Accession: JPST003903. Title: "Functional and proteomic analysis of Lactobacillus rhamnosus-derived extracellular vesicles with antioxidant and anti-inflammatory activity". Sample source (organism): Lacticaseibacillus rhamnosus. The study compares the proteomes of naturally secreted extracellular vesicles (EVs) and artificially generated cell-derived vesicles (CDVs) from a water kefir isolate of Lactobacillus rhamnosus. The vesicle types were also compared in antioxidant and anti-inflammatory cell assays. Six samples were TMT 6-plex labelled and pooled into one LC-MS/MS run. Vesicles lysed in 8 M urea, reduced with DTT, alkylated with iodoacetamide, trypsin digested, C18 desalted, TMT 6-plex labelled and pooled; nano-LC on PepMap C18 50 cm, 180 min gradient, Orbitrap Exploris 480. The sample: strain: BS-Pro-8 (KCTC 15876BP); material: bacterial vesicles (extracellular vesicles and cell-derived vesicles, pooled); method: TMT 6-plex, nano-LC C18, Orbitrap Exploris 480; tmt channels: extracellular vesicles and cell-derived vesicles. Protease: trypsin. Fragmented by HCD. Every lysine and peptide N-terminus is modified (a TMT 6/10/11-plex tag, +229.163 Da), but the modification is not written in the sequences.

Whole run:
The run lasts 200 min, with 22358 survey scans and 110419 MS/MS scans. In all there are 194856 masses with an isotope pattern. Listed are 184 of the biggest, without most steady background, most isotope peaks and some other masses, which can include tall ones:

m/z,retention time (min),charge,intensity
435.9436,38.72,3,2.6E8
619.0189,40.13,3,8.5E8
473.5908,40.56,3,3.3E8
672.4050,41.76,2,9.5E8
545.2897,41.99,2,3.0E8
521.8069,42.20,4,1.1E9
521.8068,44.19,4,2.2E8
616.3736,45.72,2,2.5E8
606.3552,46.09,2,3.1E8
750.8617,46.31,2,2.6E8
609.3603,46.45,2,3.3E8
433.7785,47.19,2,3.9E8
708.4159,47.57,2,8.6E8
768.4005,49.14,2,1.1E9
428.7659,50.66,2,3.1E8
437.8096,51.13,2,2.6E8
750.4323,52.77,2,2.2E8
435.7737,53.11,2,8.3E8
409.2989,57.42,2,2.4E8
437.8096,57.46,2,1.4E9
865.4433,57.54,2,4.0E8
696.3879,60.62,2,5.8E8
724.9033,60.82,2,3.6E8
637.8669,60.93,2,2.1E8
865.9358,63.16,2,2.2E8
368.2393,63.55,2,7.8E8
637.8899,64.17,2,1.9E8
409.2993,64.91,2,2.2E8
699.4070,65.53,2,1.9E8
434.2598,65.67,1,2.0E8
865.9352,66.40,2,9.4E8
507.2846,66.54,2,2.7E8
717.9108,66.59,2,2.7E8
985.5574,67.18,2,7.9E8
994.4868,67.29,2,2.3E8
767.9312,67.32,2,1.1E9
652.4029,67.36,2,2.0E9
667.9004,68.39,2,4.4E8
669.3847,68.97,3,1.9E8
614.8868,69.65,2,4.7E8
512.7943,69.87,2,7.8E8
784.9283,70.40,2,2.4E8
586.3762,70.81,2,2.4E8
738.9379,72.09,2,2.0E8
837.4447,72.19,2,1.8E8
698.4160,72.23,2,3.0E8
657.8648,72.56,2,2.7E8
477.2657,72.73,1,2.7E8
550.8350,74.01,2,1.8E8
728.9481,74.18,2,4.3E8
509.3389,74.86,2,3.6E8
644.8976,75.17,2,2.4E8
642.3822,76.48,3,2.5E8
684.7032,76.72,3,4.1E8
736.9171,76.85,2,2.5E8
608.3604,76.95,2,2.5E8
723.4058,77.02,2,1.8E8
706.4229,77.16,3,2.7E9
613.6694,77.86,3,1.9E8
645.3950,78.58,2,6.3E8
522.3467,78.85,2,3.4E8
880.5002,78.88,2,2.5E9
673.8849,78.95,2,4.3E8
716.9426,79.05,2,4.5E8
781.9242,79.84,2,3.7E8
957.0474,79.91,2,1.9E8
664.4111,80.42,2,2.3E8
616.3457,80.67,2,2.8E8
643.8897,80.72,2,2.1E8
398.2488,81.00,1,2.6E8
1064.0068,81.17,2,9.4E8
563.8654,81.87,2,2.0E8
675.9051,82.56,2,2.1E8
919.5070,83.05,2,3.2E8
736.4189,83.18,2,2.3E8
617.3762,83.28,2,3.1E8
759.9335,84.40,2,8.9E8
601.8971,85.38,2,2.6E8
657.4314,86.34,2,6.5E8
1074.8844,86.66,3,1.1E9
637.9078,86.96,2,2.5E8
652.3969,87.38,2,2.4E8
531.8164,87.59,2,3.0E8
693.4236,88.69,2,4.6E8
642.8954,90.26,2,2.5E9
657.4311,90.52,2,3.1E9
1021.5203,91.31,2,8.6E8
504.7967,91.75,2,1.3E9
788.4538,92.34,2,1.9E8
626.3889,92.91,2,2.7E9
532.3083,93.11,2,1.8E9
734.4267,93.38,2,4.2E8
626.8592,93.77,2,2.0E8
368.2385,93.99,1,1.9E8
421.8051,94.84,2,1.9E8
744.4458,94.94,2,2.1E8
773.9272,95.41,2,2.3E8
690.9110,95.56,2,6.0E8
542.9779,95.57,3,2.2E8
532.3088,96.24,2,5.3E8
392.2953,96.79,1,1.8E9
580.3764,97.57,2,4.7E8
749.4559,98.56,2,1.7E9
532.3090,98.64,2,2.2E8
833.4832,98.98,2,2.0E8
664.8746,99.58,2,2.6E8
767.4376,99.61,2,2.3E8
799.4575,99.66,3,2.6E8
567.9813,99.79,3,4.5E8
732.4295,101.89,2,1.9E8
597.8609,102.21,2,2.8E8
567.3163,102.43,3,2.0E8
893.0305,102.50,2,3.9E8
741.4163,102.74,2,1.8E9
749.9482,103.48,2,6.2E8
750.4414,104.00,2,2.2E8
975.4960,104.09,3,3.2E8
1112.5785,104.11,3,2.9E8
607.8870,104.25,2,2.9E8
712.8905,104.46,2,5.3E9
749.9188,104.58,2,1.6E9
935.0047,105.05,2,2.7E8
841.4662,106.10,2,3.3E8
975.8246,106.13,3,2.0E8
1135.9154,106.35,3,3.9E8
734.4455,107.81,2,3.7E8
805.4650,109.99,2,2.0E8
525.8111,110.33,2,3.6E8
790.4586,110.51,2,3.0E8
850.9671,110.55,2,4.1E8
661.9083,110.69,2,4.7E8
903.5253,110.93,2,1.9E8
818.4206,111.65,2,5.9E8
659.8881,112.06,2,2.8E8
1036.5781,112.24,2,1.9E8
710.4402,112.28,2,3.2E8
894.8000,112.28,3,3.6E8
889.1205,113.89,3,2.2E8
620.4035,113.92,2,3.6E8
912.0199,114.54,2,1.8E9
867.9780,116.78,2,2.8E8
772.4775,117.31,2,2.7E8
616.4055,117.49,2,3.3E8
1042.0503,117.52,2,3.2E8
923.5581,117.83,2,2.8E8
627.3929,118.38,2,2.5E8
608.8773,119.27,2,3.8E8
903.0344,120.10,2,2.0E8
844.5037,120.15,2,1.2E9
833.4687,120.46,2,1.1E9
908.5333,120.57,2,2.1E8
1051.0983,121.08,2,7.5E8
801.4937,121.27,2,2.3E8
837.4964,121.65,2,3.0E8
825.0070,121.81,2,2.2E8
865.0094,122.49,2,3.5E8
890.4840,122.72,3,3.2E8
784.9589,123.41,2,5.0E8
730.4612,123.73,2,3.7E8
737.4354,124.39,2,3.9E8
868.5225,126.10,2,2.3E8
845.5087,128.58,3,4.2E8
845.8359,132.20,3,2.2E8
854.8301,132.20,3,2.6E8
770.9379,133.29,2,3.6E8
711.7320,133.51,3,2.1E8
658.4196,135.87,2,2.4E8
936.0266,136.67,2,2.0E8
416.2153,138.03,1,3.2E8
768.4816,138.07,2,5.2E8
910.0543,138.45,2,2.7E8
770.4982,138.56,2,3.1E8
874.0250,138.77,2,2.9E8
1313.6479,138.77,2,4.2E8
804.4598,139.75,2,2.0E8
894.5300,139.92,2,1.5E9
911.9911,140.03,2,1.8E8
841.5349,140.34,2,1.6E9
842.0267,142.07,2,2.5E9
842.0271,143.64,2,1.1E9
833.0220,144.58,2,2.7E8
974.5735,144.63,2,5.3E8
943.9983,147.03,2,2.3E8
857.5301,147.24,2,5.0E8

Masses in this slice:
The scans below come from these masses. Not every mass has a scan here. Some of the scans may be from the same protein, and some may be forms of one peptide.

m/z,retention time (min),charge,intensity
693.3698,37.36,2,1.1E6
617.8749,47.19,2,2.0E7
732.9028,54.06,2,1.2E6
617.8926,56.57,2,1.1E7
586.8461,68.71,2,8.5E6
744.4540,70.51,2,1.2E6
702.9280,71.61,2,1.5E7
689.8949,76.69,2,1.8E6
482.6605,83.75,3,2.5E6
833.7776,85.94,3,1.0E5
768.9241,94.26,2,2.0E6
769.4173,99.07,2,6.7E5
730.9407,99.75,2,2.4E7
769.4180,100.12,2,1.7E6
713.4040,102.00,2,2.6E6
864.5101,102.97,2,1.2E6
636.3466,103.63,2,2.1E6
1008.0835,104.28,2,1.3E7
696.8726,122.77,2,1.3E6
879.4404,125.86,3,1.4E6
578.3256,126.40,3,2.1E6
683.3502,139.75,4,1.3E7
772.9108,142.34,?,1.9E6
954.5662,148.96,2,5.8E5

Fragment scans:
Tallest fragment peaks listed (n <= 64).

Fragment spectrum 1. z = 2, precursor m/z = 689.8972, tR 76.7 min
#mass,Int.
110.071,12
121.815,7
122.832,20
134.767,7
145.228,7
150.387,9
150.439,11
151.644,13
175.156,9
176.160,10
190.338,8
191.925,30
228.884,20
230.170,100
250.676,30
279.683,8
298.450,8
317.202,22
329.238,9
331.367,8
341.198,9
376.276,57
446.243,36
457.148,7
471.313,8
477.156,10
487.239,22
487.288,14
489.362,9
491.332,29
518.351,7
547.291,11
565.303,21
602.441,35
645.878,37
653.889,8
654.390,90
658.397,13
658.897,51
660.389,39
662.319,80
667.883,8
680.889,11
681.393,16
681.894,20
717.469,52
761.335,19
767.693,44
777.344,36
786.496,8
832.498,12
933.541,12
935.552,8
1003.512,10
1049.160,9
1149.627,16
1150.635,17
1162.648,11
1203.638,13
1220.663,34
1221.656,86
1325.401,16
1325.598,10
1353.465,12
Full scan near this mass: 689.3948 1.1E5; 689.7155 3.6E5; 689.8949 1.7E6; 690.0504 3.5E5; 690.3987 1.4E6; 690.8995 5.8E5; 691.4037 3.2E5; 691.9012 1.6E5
Peak annotations:
  376.276 y1 +K
  489.362 y2 +L
  602.441 y3 +L
  717.469 y4 +D
  832.498 y5 +N(+0.98)
  933.541 y6 +T
  317.202 b1 +S
  446.243 b2 +E
  547.291 b3 +T
  662.319 b4 +N(+0.98)
  777.344 b5 +D
  1003.512 b7 +LL
  680.889 p-H2O 2+
  230.170 intact tag
  681.393 p-H2O 2+ iso1
  681.894 p-H2O 2+ iso2
Peptide: SETN(+0.98)DLLK
ID confidence: 99%
Also possible: none close
From: CHAP domain-containing protein (E6L36_14775, A0A508YNS8)

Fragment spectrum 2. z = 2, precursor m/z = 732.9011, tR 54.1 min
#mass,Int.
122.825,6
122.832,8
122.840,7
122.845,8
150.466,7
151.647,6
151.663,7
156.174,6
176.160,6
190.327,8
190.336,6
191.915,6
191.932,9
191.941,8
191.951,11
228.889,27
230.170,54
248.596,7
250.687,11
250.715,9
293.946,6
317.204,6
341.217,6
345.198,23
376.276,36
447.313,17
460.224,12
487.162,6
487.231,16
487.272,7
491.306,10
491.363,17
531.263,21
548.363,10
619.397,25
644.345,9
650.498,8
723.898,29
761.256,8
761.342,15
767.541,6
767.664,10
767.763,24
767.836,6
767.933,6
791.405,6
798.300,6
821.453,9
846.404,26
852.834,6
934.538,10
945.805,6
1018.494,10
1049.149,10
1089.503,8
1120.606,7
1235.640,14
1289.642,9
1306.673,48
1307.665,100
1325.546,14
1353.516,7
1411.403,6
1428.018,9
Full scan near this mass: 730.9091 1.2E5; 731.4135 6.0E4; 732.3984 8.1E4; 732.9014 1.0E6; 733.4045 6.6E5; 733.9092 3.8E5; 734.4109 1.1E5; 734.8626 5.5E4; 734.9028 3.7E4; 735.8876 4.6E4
Peak annotations:
  376.276 y1 +K
  447.313 y2 +A
  548.363 y3 +T
  619.397 y4 +A
  821.453 y6 +SD
  934.538 y7 +I
  1120.606 y9 +GE
  345.198 b1 +N(+0.98)
  531.263 b3 +GE
  644.345 b4 +I
  846.404 b6 +SD
  1018.494 b8 +AT
  317.204 a1
  723.898 p-H2O 2+
  230.170 intact tag
Peptide: N(+0.98)GEISDATAK
ID confidence: 99%
Also possible: none close
From: CHAP domain-containing protein (E6L36_14775, A0A508YNS8)

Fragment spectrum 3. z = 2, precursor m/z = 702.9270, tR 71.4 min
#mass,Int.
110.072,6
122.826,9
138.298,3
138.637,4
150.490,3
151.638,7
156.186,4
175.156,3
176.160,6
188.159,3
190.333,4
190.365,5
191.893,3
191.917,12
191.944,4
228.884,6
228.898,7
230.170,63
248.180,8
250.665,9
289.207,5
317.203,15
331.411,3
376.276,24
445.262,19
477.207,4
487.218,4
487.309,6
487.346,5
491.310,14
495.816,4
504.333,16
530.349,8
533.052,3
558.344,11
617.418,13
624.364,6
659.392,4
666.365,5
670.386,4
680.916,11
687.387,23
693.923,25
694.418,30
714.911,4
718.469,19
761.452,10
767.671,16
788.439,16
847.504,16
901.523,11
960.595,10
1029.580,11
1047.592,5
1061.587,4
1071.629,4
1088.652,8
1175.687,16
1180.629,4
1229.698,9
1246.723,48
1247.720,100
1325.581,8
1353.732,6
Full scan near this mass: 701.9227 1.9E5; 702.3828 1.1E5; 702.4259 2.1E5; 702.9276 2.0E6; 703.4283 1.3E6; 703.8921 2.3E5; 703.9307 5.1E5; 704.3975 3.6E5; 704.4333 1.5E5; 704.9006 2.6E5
Peak annotations:
  376.276 y1 +K
  504.333 y2 +Q
  617.418 y3 +L
  718.469 y4 +T
  847.504 y5 +E
  960.595 y6 +L
  1088.652 y7 +Q
  317.203 b1 +S
  445.262 b2 +Q
  558.344 b3 +L
  687.387 b4 +E
  788.439 b5 +T
  901.523 b6 +L
  1029.580 b7 +Q
  487.309 y2-NH3
  1071.629 y7-NH3
  289.207 a1
  530.349 a3
  659.392 a4
  693.923 p-H2O 2+
  694.418 p-NH3 2+
  230.170 intact tag
Peptide: SQLETLQK
ID confidence: 99%
Also possible: none close
From: CHAP domain-containing protein (E6L36_14775, A0A508YNS8)

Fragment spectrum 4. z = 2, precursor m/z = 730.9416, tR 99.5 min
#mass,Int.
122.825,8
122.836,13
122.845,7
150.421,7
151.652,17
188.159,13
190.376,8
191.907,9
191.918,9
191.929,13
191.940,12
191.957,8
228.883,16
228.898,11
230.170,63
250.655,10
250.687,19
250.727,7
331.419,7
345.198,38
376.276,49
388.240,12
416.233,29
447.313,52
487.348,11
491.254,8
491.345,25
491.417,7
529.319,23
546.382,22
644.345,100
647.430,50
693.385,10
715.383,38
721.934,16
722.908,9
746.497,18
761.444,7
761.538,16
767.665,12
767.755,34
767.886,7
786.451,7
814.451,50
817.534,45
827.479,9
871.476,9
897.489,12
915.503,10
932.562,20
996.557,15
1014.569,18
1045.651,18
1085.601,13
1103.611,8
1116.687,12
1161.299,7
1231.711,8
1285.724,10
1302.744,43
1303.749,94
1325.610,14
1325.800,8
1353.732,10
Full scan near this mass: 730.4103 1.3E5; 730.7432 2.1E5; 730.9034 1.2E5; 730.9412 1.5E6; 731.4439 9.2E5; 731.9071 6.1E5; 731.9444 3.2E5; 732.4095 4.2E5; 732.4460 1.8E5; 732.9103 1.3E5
Peak annotations:
  376.276 y1 +K
  447.313 y2 +A
  546.382 y3 +V
  647.430 y4 +T
  746.497 y5 +V
  817.534 y6 +A
  932.562 y7 +D
  1045.651 y8 +L
  1116.687 y9 +A
  345.198 b1 +D
  416.233 b2 +A
  529.319 b3 +L
  644.345 b4 +D
  715.383 b5 +A
  814.451 b6 +V
  915.503 b7 +T
  1014.569 b8 +V
  1085.601 b9 +A
  897.489 b7-H2O
  996.557 b8-H2O
  388.240 a2
  786.451 a6
  721.934 p-H2O 2+
  230.170 intact tag
Peptide: DALDAVTVAK
ID confidence: 99%
Also possible: none close
From: CHAP domain-containing protein (E6L36_14775, A0A508YNS8)

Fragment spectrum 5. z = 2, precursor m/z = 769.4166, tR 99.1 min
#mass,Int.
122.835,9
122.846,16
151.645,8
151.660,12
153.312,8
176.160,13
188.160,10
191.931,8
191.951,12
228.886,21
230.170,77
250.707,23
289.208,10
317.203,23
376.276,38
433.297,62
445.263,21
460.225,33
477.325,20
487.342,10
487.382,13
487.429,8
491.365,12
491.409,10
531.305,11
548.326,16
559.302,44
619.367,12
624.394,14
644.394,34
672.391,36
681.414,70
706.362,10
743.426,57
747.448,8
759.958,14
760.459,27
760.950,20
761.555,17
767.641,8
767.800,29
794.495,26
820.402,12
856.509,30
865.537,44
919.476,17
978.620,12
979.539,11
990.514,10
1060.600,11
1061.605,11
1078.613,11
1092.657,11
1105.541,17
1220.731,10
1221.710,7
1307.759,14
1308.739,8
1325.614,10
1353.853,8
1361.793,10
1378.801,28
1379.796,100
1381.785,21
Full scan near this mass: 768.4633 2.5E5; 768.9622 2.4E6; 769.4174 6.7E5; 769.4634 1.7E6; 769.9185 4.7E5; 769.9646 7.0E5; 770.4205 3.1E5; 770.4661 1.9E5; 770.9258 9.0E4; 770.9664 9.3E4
Peak annotations:
  376.276 y1 +K
  433.297 y2 +G
  548.326 y3 +N(+0.98)
  619.367 y4 +A
  979.539 y7 +FNV
  1078.613 y8 +V
  460.225 b2 +DD
  559.302 b3 +V
  706.362 b4 +F
  820.402 b5 +N
  919.476 b6 +V
  990.514 b7 +A
  1105.541 b8 +N(+0.98)
  317.203 a1
  531.305 a3
  230.170 intact tag
Peptide: DDVFNVAN(+0.98)GK
ID confidence: 99%
Also possible: none close
From: Epimerase (BWR10_09590, A0A179W5X8)

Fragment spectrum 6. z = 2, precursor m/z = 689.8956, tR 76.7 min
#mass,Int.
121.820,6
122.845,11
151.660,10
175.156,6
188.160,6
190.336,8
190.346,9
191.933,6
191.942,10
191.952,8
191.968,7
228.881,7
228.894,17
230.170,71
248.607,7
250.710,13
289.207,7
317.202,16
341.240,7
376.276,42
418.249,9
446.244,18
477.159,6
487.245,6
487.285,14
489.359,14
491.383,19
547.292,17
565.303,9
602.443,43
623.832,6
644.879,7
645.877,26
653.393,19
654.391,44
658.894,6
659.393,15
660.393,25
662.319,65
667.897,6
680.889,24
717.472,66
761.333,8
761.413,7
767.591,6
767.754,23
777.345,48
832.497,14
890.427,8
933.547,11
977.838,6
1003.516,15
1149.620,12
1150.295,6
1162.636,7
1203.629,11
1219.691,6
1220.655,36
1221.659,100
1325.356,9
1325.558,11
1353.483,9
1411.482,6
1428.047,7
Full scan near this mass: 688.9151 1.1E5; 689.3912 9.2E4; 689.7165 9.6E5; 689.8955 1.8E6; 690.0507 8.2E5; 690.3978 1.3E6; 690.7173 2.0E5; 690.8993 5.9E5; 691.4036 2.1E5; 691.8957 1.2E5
The same precursor as scan 1 and at about the same time. The peaks in common include scan 1's b5, b7, y1, y2, y3, y4, y5 and y6.
Peak annotations:
  376.276 y1 +K
  489.359 y2 +L
  602.443 y3 +L
  717.472 y4 +D
  832.497 y5 +N(+0.98)
  933.547 y6 +T
  317.202 b1 +S
  446.244 b2 +E
  547.292 b3 +T
  662.319 b4 +N(+0.98)
  777.345 b5 +D
  890.427 b6 +L
  1003.516 b7 +L
  289.207 a1
  418.249 a2
  680.889 p-H2O 2+
  230.170 intact tag
Peptide: SETN(+0.98)DLLK
ID confidence: 99%
Also possible: none close
From: CHAP domain-containing protein (E6L36_14775, A0A508YNS8)

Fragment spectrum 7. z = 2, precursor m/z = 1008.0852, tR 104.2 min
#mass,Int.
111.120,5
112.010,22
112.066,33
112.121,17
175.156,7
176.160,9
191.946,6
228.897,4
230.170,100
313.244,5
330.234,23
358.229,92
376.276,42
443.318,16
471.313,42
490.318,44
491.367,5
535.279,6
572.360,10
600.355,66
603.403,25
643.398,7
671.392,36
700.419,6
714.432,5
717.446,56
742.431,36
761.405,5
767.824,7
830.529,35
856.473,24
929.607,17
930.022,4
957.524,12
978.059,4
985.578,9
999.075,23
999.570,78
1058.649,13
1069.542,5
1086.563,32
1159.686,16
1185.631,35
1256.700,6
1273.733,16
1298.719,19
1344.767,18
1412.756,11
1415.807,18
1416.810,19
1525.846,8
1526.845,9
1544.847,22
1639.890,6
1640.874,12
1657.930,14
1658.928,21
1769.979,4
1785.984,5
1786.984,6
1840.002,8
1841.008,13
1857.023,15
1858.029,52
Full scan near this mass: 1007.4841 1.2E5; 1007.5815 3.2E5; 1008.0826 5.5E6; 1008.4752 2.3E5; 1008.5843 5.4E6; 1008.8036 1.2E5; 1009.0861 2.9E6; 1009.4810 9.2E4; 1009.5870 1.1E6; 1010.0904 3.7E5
Peak annotations:
  376.276 y1 +K
  490.318 y2 +N
  603.403 y3 +L
  717.446 y4 +N
  830.529 y5 +I
  929.607 y6 +V
  1058.649 y7 +E
  1159.686 y8 +T
  1273.733 y9 +N
  1344.767 y10 +A
  1415.807 y11 +A
  1544.847 y12 +E
  1657.930 y13 +I
  358.229 b1 +Q
  471.313 b2 +I
  600.355 b3 +E
  671.392 b4 +A
  742.431 b5 +A
  856.473 b6 +N
  957.524 b7 +T
  1086.563 b8 +E
  1185.631 b9 +V
  1298.719 b10 +I
  1412.756 b11 +N
  1525.846 b12 +L
  1639.890 b13 +N
  700.419 y4-NH3
  1256.700 y9-NH3
  1526.845 y12-H2O
  1069.542 b8-NH3
  330.234 a1
  443.318 a2
  572.360 a3
  643.398 a4
  714.432 a5
  999.075 p-H2O 2+
  999.570 p-NH3 2+
  230.170 intact tag
  1416.810 y11 iso1
  1658.928 y13 iso1
Peptide: QIEAANTEVINLNK
ID confidence: 99%
Also possible: none close
From: CHAP domain-containing protein (E6L36_14775, A0A508YNS8)

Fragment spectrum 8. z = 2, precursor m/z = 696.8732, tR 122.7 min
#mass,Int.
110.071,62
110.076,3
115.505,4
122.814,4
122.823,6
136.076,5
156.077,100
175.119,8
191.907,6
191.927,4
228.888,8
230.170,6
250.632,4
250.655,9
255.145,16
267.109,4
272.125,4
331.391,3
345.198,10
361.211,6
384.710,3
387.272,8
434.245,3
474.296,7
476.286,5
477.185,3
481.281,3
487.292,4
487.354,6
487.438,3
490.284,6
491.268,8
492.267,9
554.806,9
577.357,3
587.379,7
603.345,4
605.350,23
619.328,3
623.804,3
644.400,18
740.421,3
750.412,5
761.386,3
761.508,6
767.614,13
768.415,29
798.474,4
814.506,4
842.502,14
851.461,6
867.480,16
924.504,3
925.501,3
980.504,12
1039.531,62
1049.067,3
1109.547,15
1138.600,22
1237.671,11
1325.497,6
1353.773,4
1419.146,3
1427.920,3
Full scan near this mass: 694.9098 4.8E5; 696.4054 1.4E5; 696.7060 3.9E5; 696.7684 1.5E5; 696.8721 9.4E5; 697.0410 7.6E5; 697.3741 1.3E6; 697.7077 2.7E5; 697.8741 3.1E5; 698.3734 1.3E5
Peak annotations:
  156.077 y1 +H
  255.145 y2 +V
  345.198 b1 +D
  492.267 b2 +F
  605.350 b3 +I
  768.415 b4 +Y
  867.480 b5 +V
  924.504 b6 +G
  1039.531 b7 +D
  1138.600 b8 +V
  1237.671 b9 +V
  750.412 b4-H2O
  577.357 a3
  740.421 a4
  272.125 int(VGD)
  110.071 immonium H
  136.076 immonium Y
  230.170 intact tag
  925.501 b6 iso1
Peptide: DFIYVGDVVH
ID confidence: 99%
Also possible: none close
From: Epimerase (BWR10_09590, A0A179W5X8)

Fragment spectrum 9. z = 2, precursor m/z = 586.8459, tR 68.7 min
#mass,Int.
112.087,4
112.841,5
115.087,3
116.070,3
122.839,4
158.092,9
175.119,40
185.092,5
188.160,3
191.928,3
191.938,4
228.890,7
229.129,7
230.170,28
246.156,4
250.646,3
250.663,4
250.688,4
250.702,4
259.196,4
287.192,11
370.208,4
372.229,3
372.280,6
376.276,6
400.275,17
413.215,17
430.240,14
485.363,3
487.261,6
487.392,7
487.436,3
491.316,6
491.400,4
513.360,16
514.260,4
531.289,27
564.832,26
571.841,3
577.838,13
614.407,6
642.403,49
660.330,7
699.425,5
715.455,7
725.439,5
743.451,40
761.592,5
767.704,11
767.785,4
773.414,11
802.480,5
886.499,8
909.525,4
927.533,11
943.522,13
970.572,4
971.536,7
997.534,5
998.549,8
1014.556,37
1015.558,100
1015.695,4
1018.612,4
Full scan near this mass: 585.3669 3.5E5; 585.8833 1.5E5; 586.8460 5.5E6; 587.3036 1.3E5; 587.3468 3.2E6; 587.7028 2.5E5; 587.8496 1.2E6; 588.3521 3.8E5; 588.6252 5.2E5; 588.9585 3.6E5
Peak annotations:
  175.119 y1 +R
  246.156 y2 +A
  430.240 y4 +PS
  531.289 y5 +T
  660.330 y6 +E
  773.414 y7 +L
  886.499 y8 +L
  287.192 b1 +G
  400.275 b2 +L
  513.360 b3 +L
  642.403 b4 +E
  743.451 b5 +T
  927.533 b7 +PS
  158.092 y1-NH3
  229.129 y2-NH3
  413.215 y4-NH3
  514.260 y5-NH3
  725.439 b5-H2O
  909.525 b7-H2O
  259.196 a1
  372.280 a2
  485.363 a3
  614.407 a4
  715.455 a5
  577.838 p-H2O 2+
  185.092 int(PS)
  112.087 immonium R-NH3
  230.170 intact tag
Peptide: GLLETPSAR
ID confidence: 99%
Also possible: none close
From: Epimerase (BWR10_09590, A0A179W5X8)

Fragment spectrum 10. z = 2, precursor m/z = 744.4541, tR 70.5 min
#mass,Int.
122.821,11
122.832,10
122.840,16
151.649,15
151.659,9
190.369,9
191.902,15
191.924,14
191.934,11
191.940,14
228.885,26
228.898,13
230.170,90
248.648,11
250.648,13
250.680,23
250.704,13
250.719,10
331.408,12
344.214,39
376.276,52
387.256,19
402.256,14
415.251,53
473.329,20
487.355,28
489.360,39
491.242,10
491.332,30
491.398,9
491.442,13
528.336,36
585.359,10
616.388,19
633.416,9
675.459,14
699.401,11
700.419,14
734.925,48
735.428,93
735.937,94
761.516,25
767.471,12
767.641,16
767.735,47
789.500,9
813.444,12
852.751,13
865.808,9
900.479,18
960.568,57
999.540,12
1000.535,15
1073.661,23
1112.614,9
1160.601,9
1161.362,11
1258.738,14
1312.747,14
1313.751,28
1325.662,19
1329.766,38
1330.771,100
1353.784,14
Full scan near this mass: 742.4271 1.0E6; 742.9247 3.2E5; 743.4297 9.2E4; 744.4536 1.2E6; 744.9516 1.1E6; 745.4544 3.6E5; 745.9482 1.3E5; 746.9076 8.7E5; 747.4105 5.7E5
Peak annotations:
  376.276 y1 +K
  489.360 y2 +L
  675.459 y4 +SV
  789.500 y5 +N
  960.568 y7 +GN
  1073.661 y8 +I
  344.214 b1 +N
  415.251 b2 +A
  528.336 b3 +I
  585.359 b4 +G
  699.401 b5 +N
  813.444 b6 +N
  900.479 b7 +S
  999.540 b8 +V
  1112.614 b9 +L
  387.256 a2
  735.937 p-NH3 2+
  230.170 intact tag
  1000.535 b8 iso1
Peptide: NAIGNNSVLK
ID confidence: 99%
Also possible: none close
From: Primosomal protein DnaI (dnaI, A0A180BEJ7)

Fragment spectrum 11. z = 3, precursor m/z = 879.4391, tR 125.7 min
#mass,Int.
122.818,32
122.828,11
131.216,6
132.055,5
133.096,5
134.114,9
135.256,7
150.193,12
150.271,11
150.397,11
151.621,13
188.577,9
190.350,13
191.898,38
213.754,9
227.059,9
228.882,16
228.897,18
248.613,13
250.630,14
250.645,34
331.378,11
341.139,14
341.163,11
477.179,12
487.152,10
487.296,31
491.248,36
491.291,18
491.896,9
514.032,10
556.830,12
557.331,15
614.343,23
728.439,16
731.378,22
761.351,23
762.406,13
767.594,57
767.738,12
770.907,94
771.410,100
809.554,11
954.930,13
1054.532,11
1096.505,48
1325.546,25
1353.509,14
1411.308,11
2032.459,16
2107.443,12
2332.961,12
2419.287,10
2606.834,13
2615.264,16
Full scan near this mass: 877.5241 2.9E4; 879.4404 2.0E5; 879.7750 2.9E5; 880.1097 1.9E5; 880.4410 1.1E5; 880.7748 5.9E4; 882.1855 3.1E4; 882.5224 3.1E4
Peak annotations:
  728.439 y7
  556.830 y10 2+ +RLD
  614.343 y11 2+ +D
  770.907 y14 2+ +PTD
  731.378 b5
  1096.505 b8 +SYD
  954.930 b15 2+
  557.331 y10 2+ iso1
  771.410 y14 2+ iso1
Peptide: DASLDSYDPTDDRLDALLAANR
ID confidence: 60%
Also possible: none of these - 40%
From: Primosomal protein DnaI (dnaI, A0A180BEJ7), if the peptide is right

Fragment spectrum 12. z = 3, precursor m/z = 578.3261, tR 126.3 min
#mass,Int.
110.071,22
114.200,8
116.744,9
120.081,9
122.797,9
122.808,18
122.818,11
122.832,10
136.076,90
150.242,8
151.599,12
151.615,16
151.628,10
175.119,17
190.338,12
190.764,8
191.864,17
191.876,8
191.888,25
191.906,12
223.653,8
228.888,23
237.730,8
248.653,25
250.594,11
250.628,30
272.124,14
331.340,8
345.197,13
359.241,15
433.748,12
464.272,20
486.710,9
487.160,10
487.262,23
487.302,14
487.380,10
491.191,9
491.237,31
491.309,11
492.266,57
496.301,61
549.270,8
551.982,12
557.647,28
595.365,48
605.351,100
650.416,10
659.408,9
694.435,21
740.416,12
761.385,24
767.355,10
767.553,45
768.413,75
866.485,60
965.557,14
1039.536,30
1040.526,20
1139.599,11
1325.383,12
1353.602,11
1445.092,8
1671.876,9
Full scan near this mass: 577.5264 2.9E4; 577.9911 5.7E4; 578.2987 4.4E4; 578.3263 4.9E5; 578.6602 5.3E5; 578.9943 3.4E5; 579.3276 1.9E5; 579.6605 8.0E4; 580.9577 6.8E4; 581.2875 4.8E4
Against scan 8, the neutral mass is about 340.22 Da heavier. Shared peaks include scan 8's b1, b2, b3, b4 and b7. Moved by the same mass: scan 8's y1 to 496.301 (y4 here), y2 to 595.365 (y5 here).
Peak annotations:
  175.119 y1 +R
  359.241 y3 +AI
  496.301 y4 +H
  248.653 y4 2+
  595.365 y5 +V
  694.435 y6 +V
  866.485 y8 +GD
  433.748 y8 2+
  965.557 y9 +V
  345.197 b1 +D
  492.266 b2 +F
  605.351 b3 +I
  768.413 b4 +Y
  1039.536 b7 +VGD
  464.272 a2
  740.416 a4
  272.124 int(VGD)
  110.071 immonium H
  120.081 immonium F
  136.076 immonium Y
Peptide: DFIYVGDVVHAIR
ID confidence: 99%
Also possible: none close
From: Epimerase (BWR10_09590, A0A179W5X8)

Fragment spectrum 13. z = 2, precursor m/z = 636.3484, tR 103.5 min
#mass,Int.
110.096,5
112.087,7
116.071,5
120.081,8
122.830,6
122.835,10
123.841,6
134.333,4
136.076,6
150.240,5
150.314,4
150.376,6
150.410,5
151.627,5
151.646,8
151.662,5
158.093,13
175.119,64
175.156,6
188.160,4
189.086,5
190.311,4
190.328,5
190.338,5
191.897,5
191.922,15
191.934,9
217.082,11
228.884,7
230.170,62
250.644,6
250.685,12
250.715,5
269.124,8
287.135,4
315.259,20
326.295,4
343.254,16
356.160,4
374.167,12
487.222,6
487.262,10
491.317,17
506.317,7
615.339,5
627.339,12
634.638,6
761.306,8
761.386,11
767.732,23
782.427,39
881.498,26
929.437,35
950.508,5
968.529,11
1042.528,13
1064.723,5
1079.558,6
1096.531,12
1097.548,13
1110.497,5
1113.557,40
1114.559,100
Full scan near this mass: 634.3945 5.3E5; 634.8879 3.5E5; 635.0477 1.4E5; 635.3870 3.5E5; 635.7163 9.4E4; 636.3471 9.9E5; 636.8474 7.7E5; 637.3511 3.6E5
Peak annotations:
  175.119 y1 +R
  929.437 y7
  343.254 b1 +I
  506.317 b2 +Y
  782.427 b4 +EF
  881.498 b5 +V
  968.529 b6 +S
  158.093 y1-NH3
  287.135 y2-NH3
  374.167 y3-NH3
  1079.558 b7-H2O
  315.259 a1
  627.339 p-H2O 2+
  112.087 immonium R-NH3
  120.081 immonium F
  136.076 immonium Y
  230.170 intact tag
Peptide: IYEFVSER
ID confidence: 85%
Also possible: none of these - 15%
From: Primosomal protein DnaI (dnaI, A0A180BEJ7)

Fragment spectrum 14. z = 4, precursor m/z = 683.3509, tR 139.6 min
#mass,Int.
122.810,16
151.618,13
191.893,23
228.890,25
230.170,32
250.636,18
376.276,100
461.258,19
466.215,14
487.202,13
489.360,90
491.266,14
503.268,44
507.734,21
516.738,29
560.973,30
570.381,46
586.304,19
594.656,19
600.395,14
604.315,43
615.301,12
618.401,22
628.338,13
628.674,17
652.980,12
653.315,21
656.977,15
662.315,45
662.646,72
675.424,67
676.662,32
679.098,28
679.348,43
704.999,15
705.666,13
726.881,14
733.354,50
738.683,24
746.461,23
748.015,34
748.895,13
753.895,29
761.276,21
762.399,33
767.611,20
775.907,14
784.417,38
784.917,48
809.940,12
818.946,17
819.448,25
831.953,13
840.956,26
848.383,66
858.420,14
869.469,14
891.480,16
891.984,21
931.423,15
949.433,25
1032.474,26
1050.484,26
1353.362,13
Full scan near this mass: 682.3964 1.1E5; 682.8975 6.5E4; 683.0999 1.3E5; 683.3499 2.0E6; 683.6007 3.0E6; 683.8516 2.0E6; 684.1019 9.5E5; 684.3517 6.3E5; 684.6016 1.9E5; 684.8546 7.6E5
Peak annotations:
  376.276 y1 +K
  489.360 y2 +L
  726.881 y11 2+
  762.399 y12 2+ +A
  818.946 y13 2+ +L
  503.268 y7-H2O 2+
  753.895 y12-NH3 2+
  809.940 y13-H2O 2+
  679.098 p-NH3 4+
  679.348 p-NH3 4+ iso1
  819.448 y13 2+ iso1
Peptide: SM(+15.99)AELTESLAGTDRGNSEM(+15.99)LK
ID confidence: 45%
Also possible: none of these - 55%
From: Primosomal protein DnaI (dnaI, A0A180BEJ7), if the peptide is right

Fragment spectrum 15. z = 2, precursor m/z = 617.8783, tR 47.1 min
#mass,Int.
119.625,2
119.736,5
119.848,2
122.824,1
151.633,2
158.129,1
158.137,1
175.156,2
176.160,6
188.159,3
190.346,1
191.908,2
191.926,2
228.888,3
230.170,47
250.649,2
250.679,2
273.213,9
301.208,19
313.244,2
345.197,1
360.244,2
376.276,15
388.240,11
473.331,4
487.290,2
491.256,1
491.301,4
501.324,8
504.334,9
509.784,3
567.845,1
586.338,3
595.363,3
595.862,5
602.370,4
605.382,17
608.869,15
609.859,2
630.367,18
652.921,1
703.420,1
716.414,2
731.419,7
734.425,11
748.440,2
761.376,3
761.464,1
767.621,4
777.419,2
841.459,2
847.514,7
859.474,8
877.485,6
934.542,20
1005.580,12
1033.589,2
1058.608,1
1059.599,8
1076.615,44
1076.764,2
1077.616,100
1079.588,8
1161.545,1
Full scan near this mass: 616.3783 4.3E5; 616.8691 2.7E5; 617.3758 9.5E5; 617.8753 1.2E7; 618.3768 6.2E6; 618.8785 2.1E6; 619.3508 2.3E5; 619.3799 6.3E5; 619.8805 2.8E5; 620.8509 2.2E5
Peak annotations:
  376.276 y1 +K
  504.334 y2 +Q
  605.382 y3 +T
  734.425 y4 +E
  847.514 y5 +L
  934.542 y6 +S
  301.208 b1 +A
  388.240 b2 +S
  501.324 b3 +L
  630.367 b4 +E
  731.419 b5 +T
  859.474 b6 +Q
  716.414 y4-H2O
  841.459 b6-H2O
  273.213 a1
  360.244 a2
  473.331 a3
  602.370 a4
  703.420 a5
  608.869 p-H2O 2+
  230.170 intact tag
Peptide: ASLETQK
ID confidence: 99%
Also possible: none close
From: CHAP domain-containing protein (E6L36_14775, A0A508YNS8)

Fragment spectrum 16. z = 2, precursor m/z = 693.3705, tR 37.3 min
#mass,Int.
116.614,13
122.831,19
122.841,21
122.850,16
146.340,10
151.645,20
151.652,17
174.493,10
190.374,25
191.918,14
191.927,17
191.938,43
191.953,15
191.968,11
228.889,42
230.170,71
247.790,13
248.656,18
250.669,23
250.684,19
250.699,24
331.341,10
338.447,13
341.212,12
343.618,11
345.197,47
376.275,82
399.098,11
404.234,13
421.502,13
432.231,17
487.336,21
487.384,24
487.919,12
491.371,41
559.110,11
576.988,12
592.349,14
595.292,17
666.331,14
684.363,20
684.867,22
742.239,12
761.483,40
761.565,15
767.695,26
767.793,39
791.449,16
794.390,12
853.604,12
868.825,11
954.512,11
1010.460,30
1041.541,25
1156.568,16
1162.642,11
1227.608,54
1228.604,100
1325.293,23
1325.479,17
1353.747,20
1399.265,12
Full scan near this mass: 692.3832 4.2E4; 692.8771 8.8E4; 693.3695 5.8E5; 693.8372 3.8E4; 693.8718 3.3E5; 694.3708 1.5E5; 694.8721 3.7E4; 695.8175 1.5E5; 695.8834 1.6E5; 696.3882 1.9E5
Peak annotations:
  376.275 y1 +K
  592.349 y3 +TD
  791.449 y5 +AQ
  954.512 y6 +Y
  1041.541 y7 +S
  345.197 b1 +D
  432.231 b2 +S
  595.292 b3 +Y
  666.331 b4 +A
  794.390 b5 +Q
  1010.460 b7 +TD
  404.234 a2
  684.363 p-H2O 2+
  230.170 intact tag
  684.867 p-H2O 2+ iso1
Peptide: DSYAQTDK
ID confidence: 99%
Also possible: none close
From: Epimerase (BWR10_09590, A0A179W5X8)

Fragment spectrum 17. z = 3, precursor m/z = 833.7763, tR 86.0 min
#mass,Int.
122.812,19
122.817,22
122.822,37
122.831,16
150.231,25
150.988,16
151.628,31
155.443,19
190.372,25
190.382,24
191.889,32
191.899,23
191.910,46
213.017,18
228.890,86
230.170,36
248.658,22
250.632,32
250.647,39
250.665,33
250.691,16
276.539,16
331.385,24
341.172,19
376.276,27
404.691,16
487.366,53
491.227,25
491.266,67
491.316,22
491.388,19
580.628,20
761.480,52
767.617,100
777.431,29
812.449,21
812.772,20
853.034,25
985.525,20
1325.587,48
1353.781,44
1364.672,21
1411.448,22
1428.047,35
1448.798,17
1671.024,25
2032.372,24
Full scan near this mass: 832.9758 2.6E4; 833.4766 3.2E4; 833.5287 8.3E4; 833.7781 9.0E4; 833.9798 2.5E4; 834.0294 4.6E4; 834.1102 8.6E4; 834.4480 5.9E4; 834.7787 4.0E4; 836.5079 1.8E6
Peak annotations: -
Peptide: none found

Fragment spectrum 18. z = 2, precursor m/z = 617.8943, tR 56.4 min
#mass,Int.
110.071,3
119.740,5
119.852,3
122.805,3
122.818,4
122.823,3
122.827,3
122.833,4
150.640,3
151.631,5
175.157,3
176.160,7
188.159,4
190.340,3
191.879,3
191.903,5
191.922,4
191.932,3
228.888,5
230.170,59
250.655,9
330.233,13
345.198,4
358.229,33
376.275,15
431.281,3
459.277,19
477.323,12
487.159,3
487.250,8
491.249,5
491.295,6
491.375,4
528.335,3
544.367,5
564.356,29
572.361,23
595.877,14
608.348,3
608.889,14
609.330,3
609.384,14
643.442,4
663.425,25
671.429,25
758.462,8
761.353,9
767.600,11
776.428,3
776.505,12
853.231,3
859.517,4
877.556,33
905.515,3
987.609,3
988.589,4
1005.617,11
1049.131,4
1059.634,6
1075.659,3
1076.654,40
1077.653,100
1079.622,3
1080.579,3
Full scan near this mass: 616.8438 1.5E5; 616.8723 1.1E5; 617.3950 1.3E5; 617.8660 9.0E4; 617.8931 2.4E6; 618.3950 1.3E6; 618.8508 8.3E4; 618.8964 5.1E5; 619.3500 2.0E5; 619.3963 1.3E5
Peak annotations:
  376.275 y1 +K
  477.323 y2 +T
  564.356 y3 +S
  663.425 y4 +V
  776.505 y5 +L
  877.556 y6 +T
  358.229 b1 +Q
  459.277 b2 +T
  572.361 b3 +L
  671.429 b4 +V
  758.462 b5 +S
  859.517 b6 +T
  330.233 a1
  431.281 a2
  544.367 a3
  608.889 p-H2O 2+
  609.384 p-NH3 2+
  230.170 intact tag
Peptide: QTLVSTK
ID confidence: 99%
Also possible: none close
From: CHAP domain-containing protein (E6L36_14775, A0A508YNS8)

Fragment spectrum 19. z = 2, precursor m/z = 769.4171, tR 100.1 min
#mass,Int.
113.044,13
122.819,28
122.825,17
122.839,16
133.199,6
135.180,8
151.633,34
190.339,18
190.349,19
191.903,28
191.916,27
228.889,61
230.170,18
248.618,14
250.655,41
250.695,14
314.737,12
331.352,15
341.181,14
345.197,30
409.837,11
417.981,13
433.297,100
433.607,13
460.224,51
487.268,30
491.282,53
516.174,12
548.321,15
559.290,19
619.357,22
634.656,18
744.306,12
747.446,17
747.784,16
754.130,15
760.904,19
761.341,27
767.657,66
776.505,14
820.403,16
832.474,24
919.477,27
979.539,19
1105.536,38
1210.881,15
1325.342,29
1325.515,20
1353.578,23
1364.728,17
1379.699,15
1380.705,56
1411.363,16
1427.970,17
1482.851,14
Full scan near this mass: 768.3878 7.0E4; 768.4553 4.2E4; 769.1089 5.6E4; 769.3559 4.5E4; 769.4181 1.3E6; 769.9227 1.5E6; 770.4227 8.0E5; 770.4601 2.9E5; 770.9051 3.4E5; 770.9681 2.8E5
Same precursor as scan 5. Shared peaks include scan 5's b3, b5, b6, b8, y2, y3, y4 and y7.
Peak annotations:
  433.297 y2 +GK
  548.321 y3 +N(+0.98)
  619.357 y4 +A
  832.474 y6 +NV
  979.539 y7 +F
  345.197 b1 +D
  460.224 b2 +D
  559.290 b3 +V
  820.403 b5 +FN
  919.477 b6 +V
  1105.536 b8 +AN(+0.98)
  760.904 p-NH3 2+
  230.170 intact tag
Peptide: DDVFNVAN(+0.98)GK
ID confidence: 99%
Also possible: none close
From: Epimerase (BWR10_09590, A0A179W5X8)

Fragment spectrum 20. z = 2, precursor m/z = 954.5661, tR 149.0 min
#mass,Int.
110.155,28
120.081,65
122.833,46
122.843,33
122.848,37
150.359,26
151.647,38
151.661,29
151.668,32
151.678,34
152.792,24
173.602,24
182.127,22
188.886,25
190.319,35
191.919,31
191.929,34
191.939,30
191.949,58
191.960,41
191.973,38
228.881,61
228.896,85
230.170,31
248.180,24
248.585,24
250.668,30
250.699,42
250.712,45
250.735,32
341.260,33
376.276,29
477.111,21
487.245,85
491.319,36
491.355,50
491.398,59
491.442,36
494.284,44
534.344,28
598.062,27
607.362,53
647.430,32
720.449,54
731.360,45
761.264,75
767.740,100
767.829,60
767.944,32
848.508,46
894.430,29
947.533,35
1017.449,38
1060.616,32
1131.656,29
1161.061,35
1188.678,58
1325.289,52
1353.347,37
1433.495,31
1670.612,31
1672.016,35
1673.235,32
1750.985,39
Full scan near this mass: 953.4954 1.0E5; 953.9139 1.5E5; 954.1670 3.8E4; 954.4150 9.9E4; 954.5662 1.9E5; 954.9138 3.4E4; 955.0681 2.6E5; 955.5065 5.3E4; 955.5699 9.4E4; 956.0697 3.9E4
Peak annotations:
  376.276 y1 +K
  534.344 y3 +AS
  647.430 y4 +L
  947.533 y7 +AND
  1060.616 y8 +I
  1131.656 y9 +A
  1188.678 y10 +G
  494.284 b2 +TY
  607.362 b3 +L
  720.449 b4 +L
  848.508 b6 +GA
  230.170 intact tag
Peptide: TYLLGAIANDLASK
ID confidence: 99%
Also possible: none close
From: Primosomal protein DnaI (dnaI, A0A180BEJ7)

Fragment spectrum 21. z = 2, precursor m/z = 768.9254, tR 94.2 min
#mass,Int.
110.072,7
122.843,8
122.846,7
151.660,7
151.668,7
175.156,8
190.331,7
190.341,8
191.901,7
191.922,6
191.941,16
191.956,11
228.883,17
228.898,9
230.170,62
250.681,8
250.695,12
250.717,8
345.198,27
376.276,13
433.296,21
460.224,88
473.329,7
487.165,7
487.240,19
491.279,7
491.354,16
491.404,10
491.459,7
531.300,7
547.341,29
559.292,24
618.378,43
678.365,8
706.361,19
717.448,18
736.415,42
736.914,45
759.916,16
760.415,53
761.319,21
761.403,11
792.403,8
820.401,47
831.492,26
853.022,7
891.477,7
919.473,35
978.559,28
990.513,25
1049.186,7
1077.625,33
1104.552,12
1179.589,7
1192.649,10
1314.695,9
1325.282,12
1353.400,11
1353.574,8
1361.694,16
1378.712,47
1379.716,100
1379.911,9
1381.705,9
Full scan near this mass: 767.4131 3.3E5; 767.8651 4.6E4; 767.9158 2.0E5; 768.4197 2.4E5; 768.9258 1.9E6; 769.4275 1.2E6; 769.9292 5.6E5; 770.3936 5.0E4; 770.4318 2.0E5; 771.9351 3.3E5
Compared with scan 5, the neutral mass is about 0.98 Da lighter. Recurring here: that scan's b2, b3, b4, b5, b6, b7, y1 and y2. Shifted by that mass: that scan's b8 to 1104.552, y3 to 547.341, y4 to 618.378, y7 to 978.559, y8 to 1077.625.
Peak annotations:
  376.276 y1 +K
  433.296 y2 +G
  547.341 y3 +N
  618.378 y4 +A
  717.448 y5 +V
  831.492 y6 +N
  978.559 y7 +F
  1077.625 y8 +V
  1192.649 y9 +D
  345.198 b1 +D
  460.224 b2 +D
  559.292 b3 +V
  706.361 b4 +F
  820.401 b5 +N
  919.473 b6 +V
  990.513 b7 +A
  1104.552 b8 +N
  531.300 a3
  678.365 a4
  891.477 a6
  759.916 p-H2O 2+
  760.415 p-NH3 2+
  230.170 intact tag
Peptide: DDVFNVANGK
ID confidence: 99%
Also possible: none close
From: Epimerase (BWR10_09590, A0A179W5X8)

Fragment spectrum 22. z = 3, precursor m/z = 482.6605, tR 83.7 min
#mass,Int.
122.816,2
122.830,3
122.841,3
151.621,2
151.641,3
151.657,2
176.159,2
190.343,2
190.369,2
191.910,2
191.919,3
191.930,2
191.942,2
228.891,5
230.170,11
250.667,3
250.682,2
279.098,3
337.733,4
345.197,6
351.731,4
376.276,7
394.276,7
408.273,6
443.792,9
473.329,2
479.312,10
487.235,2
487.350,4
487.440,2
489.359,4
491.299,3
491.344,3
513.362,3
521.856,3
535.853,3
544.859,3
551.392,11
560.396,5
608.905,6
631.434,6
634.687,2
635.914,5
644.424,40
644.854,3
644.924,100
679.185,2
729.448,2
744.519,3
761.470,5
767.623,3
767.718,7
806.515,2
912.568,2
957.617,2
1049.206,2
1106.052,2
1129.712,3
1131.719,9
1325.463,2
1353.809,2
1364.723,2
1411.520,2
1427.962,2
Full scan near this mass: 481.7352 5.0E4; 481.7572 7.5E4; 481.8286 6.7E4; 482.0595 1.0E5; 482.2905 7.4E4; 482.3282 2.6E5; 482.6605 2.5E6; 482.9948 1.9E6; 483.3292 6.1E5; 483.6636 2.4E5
Peak annotations:
  376.276 y1 +K
  489.359 y2 +L
  560.396 y3 +A
  631.434 y4 +A
  744.519 y5 +L
  551.392 y6 2+ +K
  345.197 b1 +D
  351.731 b2 2+ +K
  408.273 b3 2+ +L
  443.792 b4 2+ +A
  957.617 b5 +A
  479.312 b5 2+
  535.853 b6 2+ +L
  230.170 intact tag
Peptide: DKLAALK
ID confidence: 99%
Also possible: none close
From: CHAP domain-containing protein (E6L36_14775, A0A508YNS8)

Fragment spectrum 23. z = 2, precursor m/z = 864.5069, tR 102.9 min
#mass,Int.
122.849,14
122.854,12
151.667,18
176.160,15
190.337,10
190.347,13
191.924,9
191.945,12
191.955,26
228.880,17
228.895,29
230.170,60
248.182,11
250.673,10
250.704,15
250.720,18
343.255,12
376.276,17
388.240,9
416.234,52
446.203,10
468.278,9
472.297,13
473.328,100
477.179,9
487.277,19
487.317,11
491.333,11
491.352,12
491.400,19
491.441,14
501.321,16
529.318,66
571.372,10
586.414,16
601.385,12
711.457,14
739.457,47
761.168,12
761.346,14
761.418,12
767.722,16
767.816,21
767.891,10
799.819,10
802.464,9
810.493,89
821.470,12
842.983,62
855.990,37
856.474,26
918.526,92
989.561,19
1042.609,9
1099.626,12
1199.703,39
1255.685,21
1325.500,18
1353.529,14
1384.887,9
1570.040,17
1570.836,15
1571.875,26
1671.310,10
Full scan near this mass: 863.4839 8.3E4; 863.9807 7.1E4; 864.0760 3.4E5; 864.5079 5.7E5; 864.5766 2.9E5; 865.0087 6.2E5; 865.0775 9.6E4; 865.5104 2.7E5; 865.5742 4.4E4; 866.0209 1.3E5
Peak annotations:
  376.276 y1 +K
  473.328 y2 +P
  601.385 y3 +Q
  821.470 y5 +GY
  918.526 y6 +P
  989.561 y7 +A
  1199.703 y9 +PL
  416.234 b2 +GE
  529.318 b3 +L
  739.457 b5 +PL
  810.493 b6 +A
  1255.685 b10
  388.240 a2
  501.321 a3
  711.457 a5
  855.990 p-NH3 2+
  446.203 int(PGYQ)
  230.170 intact tag
Peptide: GELPLAPGYQPK
ID confidence: 99%
Also possible: none close
From: Primosomal protein DnaI (dnaI, A0A180BEJ7)

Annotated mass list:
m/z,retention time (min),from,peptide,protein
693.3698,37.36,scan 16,DSYAQTDK,Epimerase (A0A179W5X8)
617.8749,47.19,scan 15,ASLETQK,CHAP domain-containing protein (A0A508YNS8)
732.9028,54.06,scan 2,N(+0.98)GEISDATAK,CHAP domain-containing protein (A0A508YNS8)
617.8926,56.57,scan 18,QTLVSTK,CHAP domain-containing protein (A0A508YNS8)
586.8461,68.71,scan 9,GLLETPSAR,Epimerase (A0A179W5X8)
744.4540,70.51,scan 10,NAIGNNSVLK,dnaI
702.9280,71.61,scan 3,SQLETLQK,CHAP domain-containing protein (A0A508YNS8)
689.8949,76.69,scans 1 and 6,SETN(+0.98)DLLK,CHAP domain-containing protein (A0A508YNS8)
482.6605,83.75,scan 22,DKLAALK,CHAP domain-containing protein (A0A508YNS8)
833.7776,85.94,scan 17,unassigned,-
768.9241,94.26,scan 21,DDVFNVANGK,Epimerase (A0A179W5X8)
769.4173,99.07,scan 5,DDVFNVAN(+0.98)GK,Epimerase (A0A179W5X8)
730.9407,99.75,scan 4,DALDAVTVAK,CHAP domain-containing protein (A0A508YNS8)
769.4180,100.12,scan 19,DDVFNVAN(+0.98)GK,Epimerase (A0A179W5X8)
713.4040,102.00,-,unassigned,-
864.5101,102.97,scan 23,GELPLAPGYQPK,dnaI
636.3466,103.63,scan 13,IYEFVSER,dnaI
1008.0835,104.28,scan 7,QIEAANTEVINLNK,CHAP domain-containing protein (A0A508YNS8)
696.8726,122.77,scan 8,DFIYVGDVVH,Epimerase (A0A179W5X8)
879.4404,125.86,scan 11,DASLDSYDPTDDRLDALLAANR (uncertain),"dnaI, if the peptide is right"
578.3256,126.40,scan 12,DFIYVGDVVHAIR,Epimerase (A0A179W5X8)
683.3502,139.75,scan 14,SM(+15.99)AELTESLAGTDRGNSEM(+15.99)LK (only a guess),"dnaI, if the peptide is right"
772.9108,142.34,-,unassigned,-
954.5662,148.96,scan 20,TYLLGAIANDLASK,dnaI

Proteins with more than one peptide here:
- Scans 1, 2, 3, 4, 6, 7, 15, 18 and 22: 8 peptides of CHAP domain-containing protein (E6L36_14775, A0A508YNS8). These scans cover residues 39-60, 66-75, 153-169 and 177-198 of its 416 residues.
- Scans 5, 8, 9, 12, 16, 19 and 21: 5 peptides of Epimerase (BWR10_09590, A0A179W5X8). These scans cover residues 216-247 and 280-287 of its 311 residues.
- Scans 10, 13, 20 and 23: 4 peptides of Primosomal protein DnaI (dnaI, A0A180BEJ7). These scans cover residues 57-64, 70-81, 171-184 and 203-212 of its 311 residues. Scans 11 and 14 may belong here too.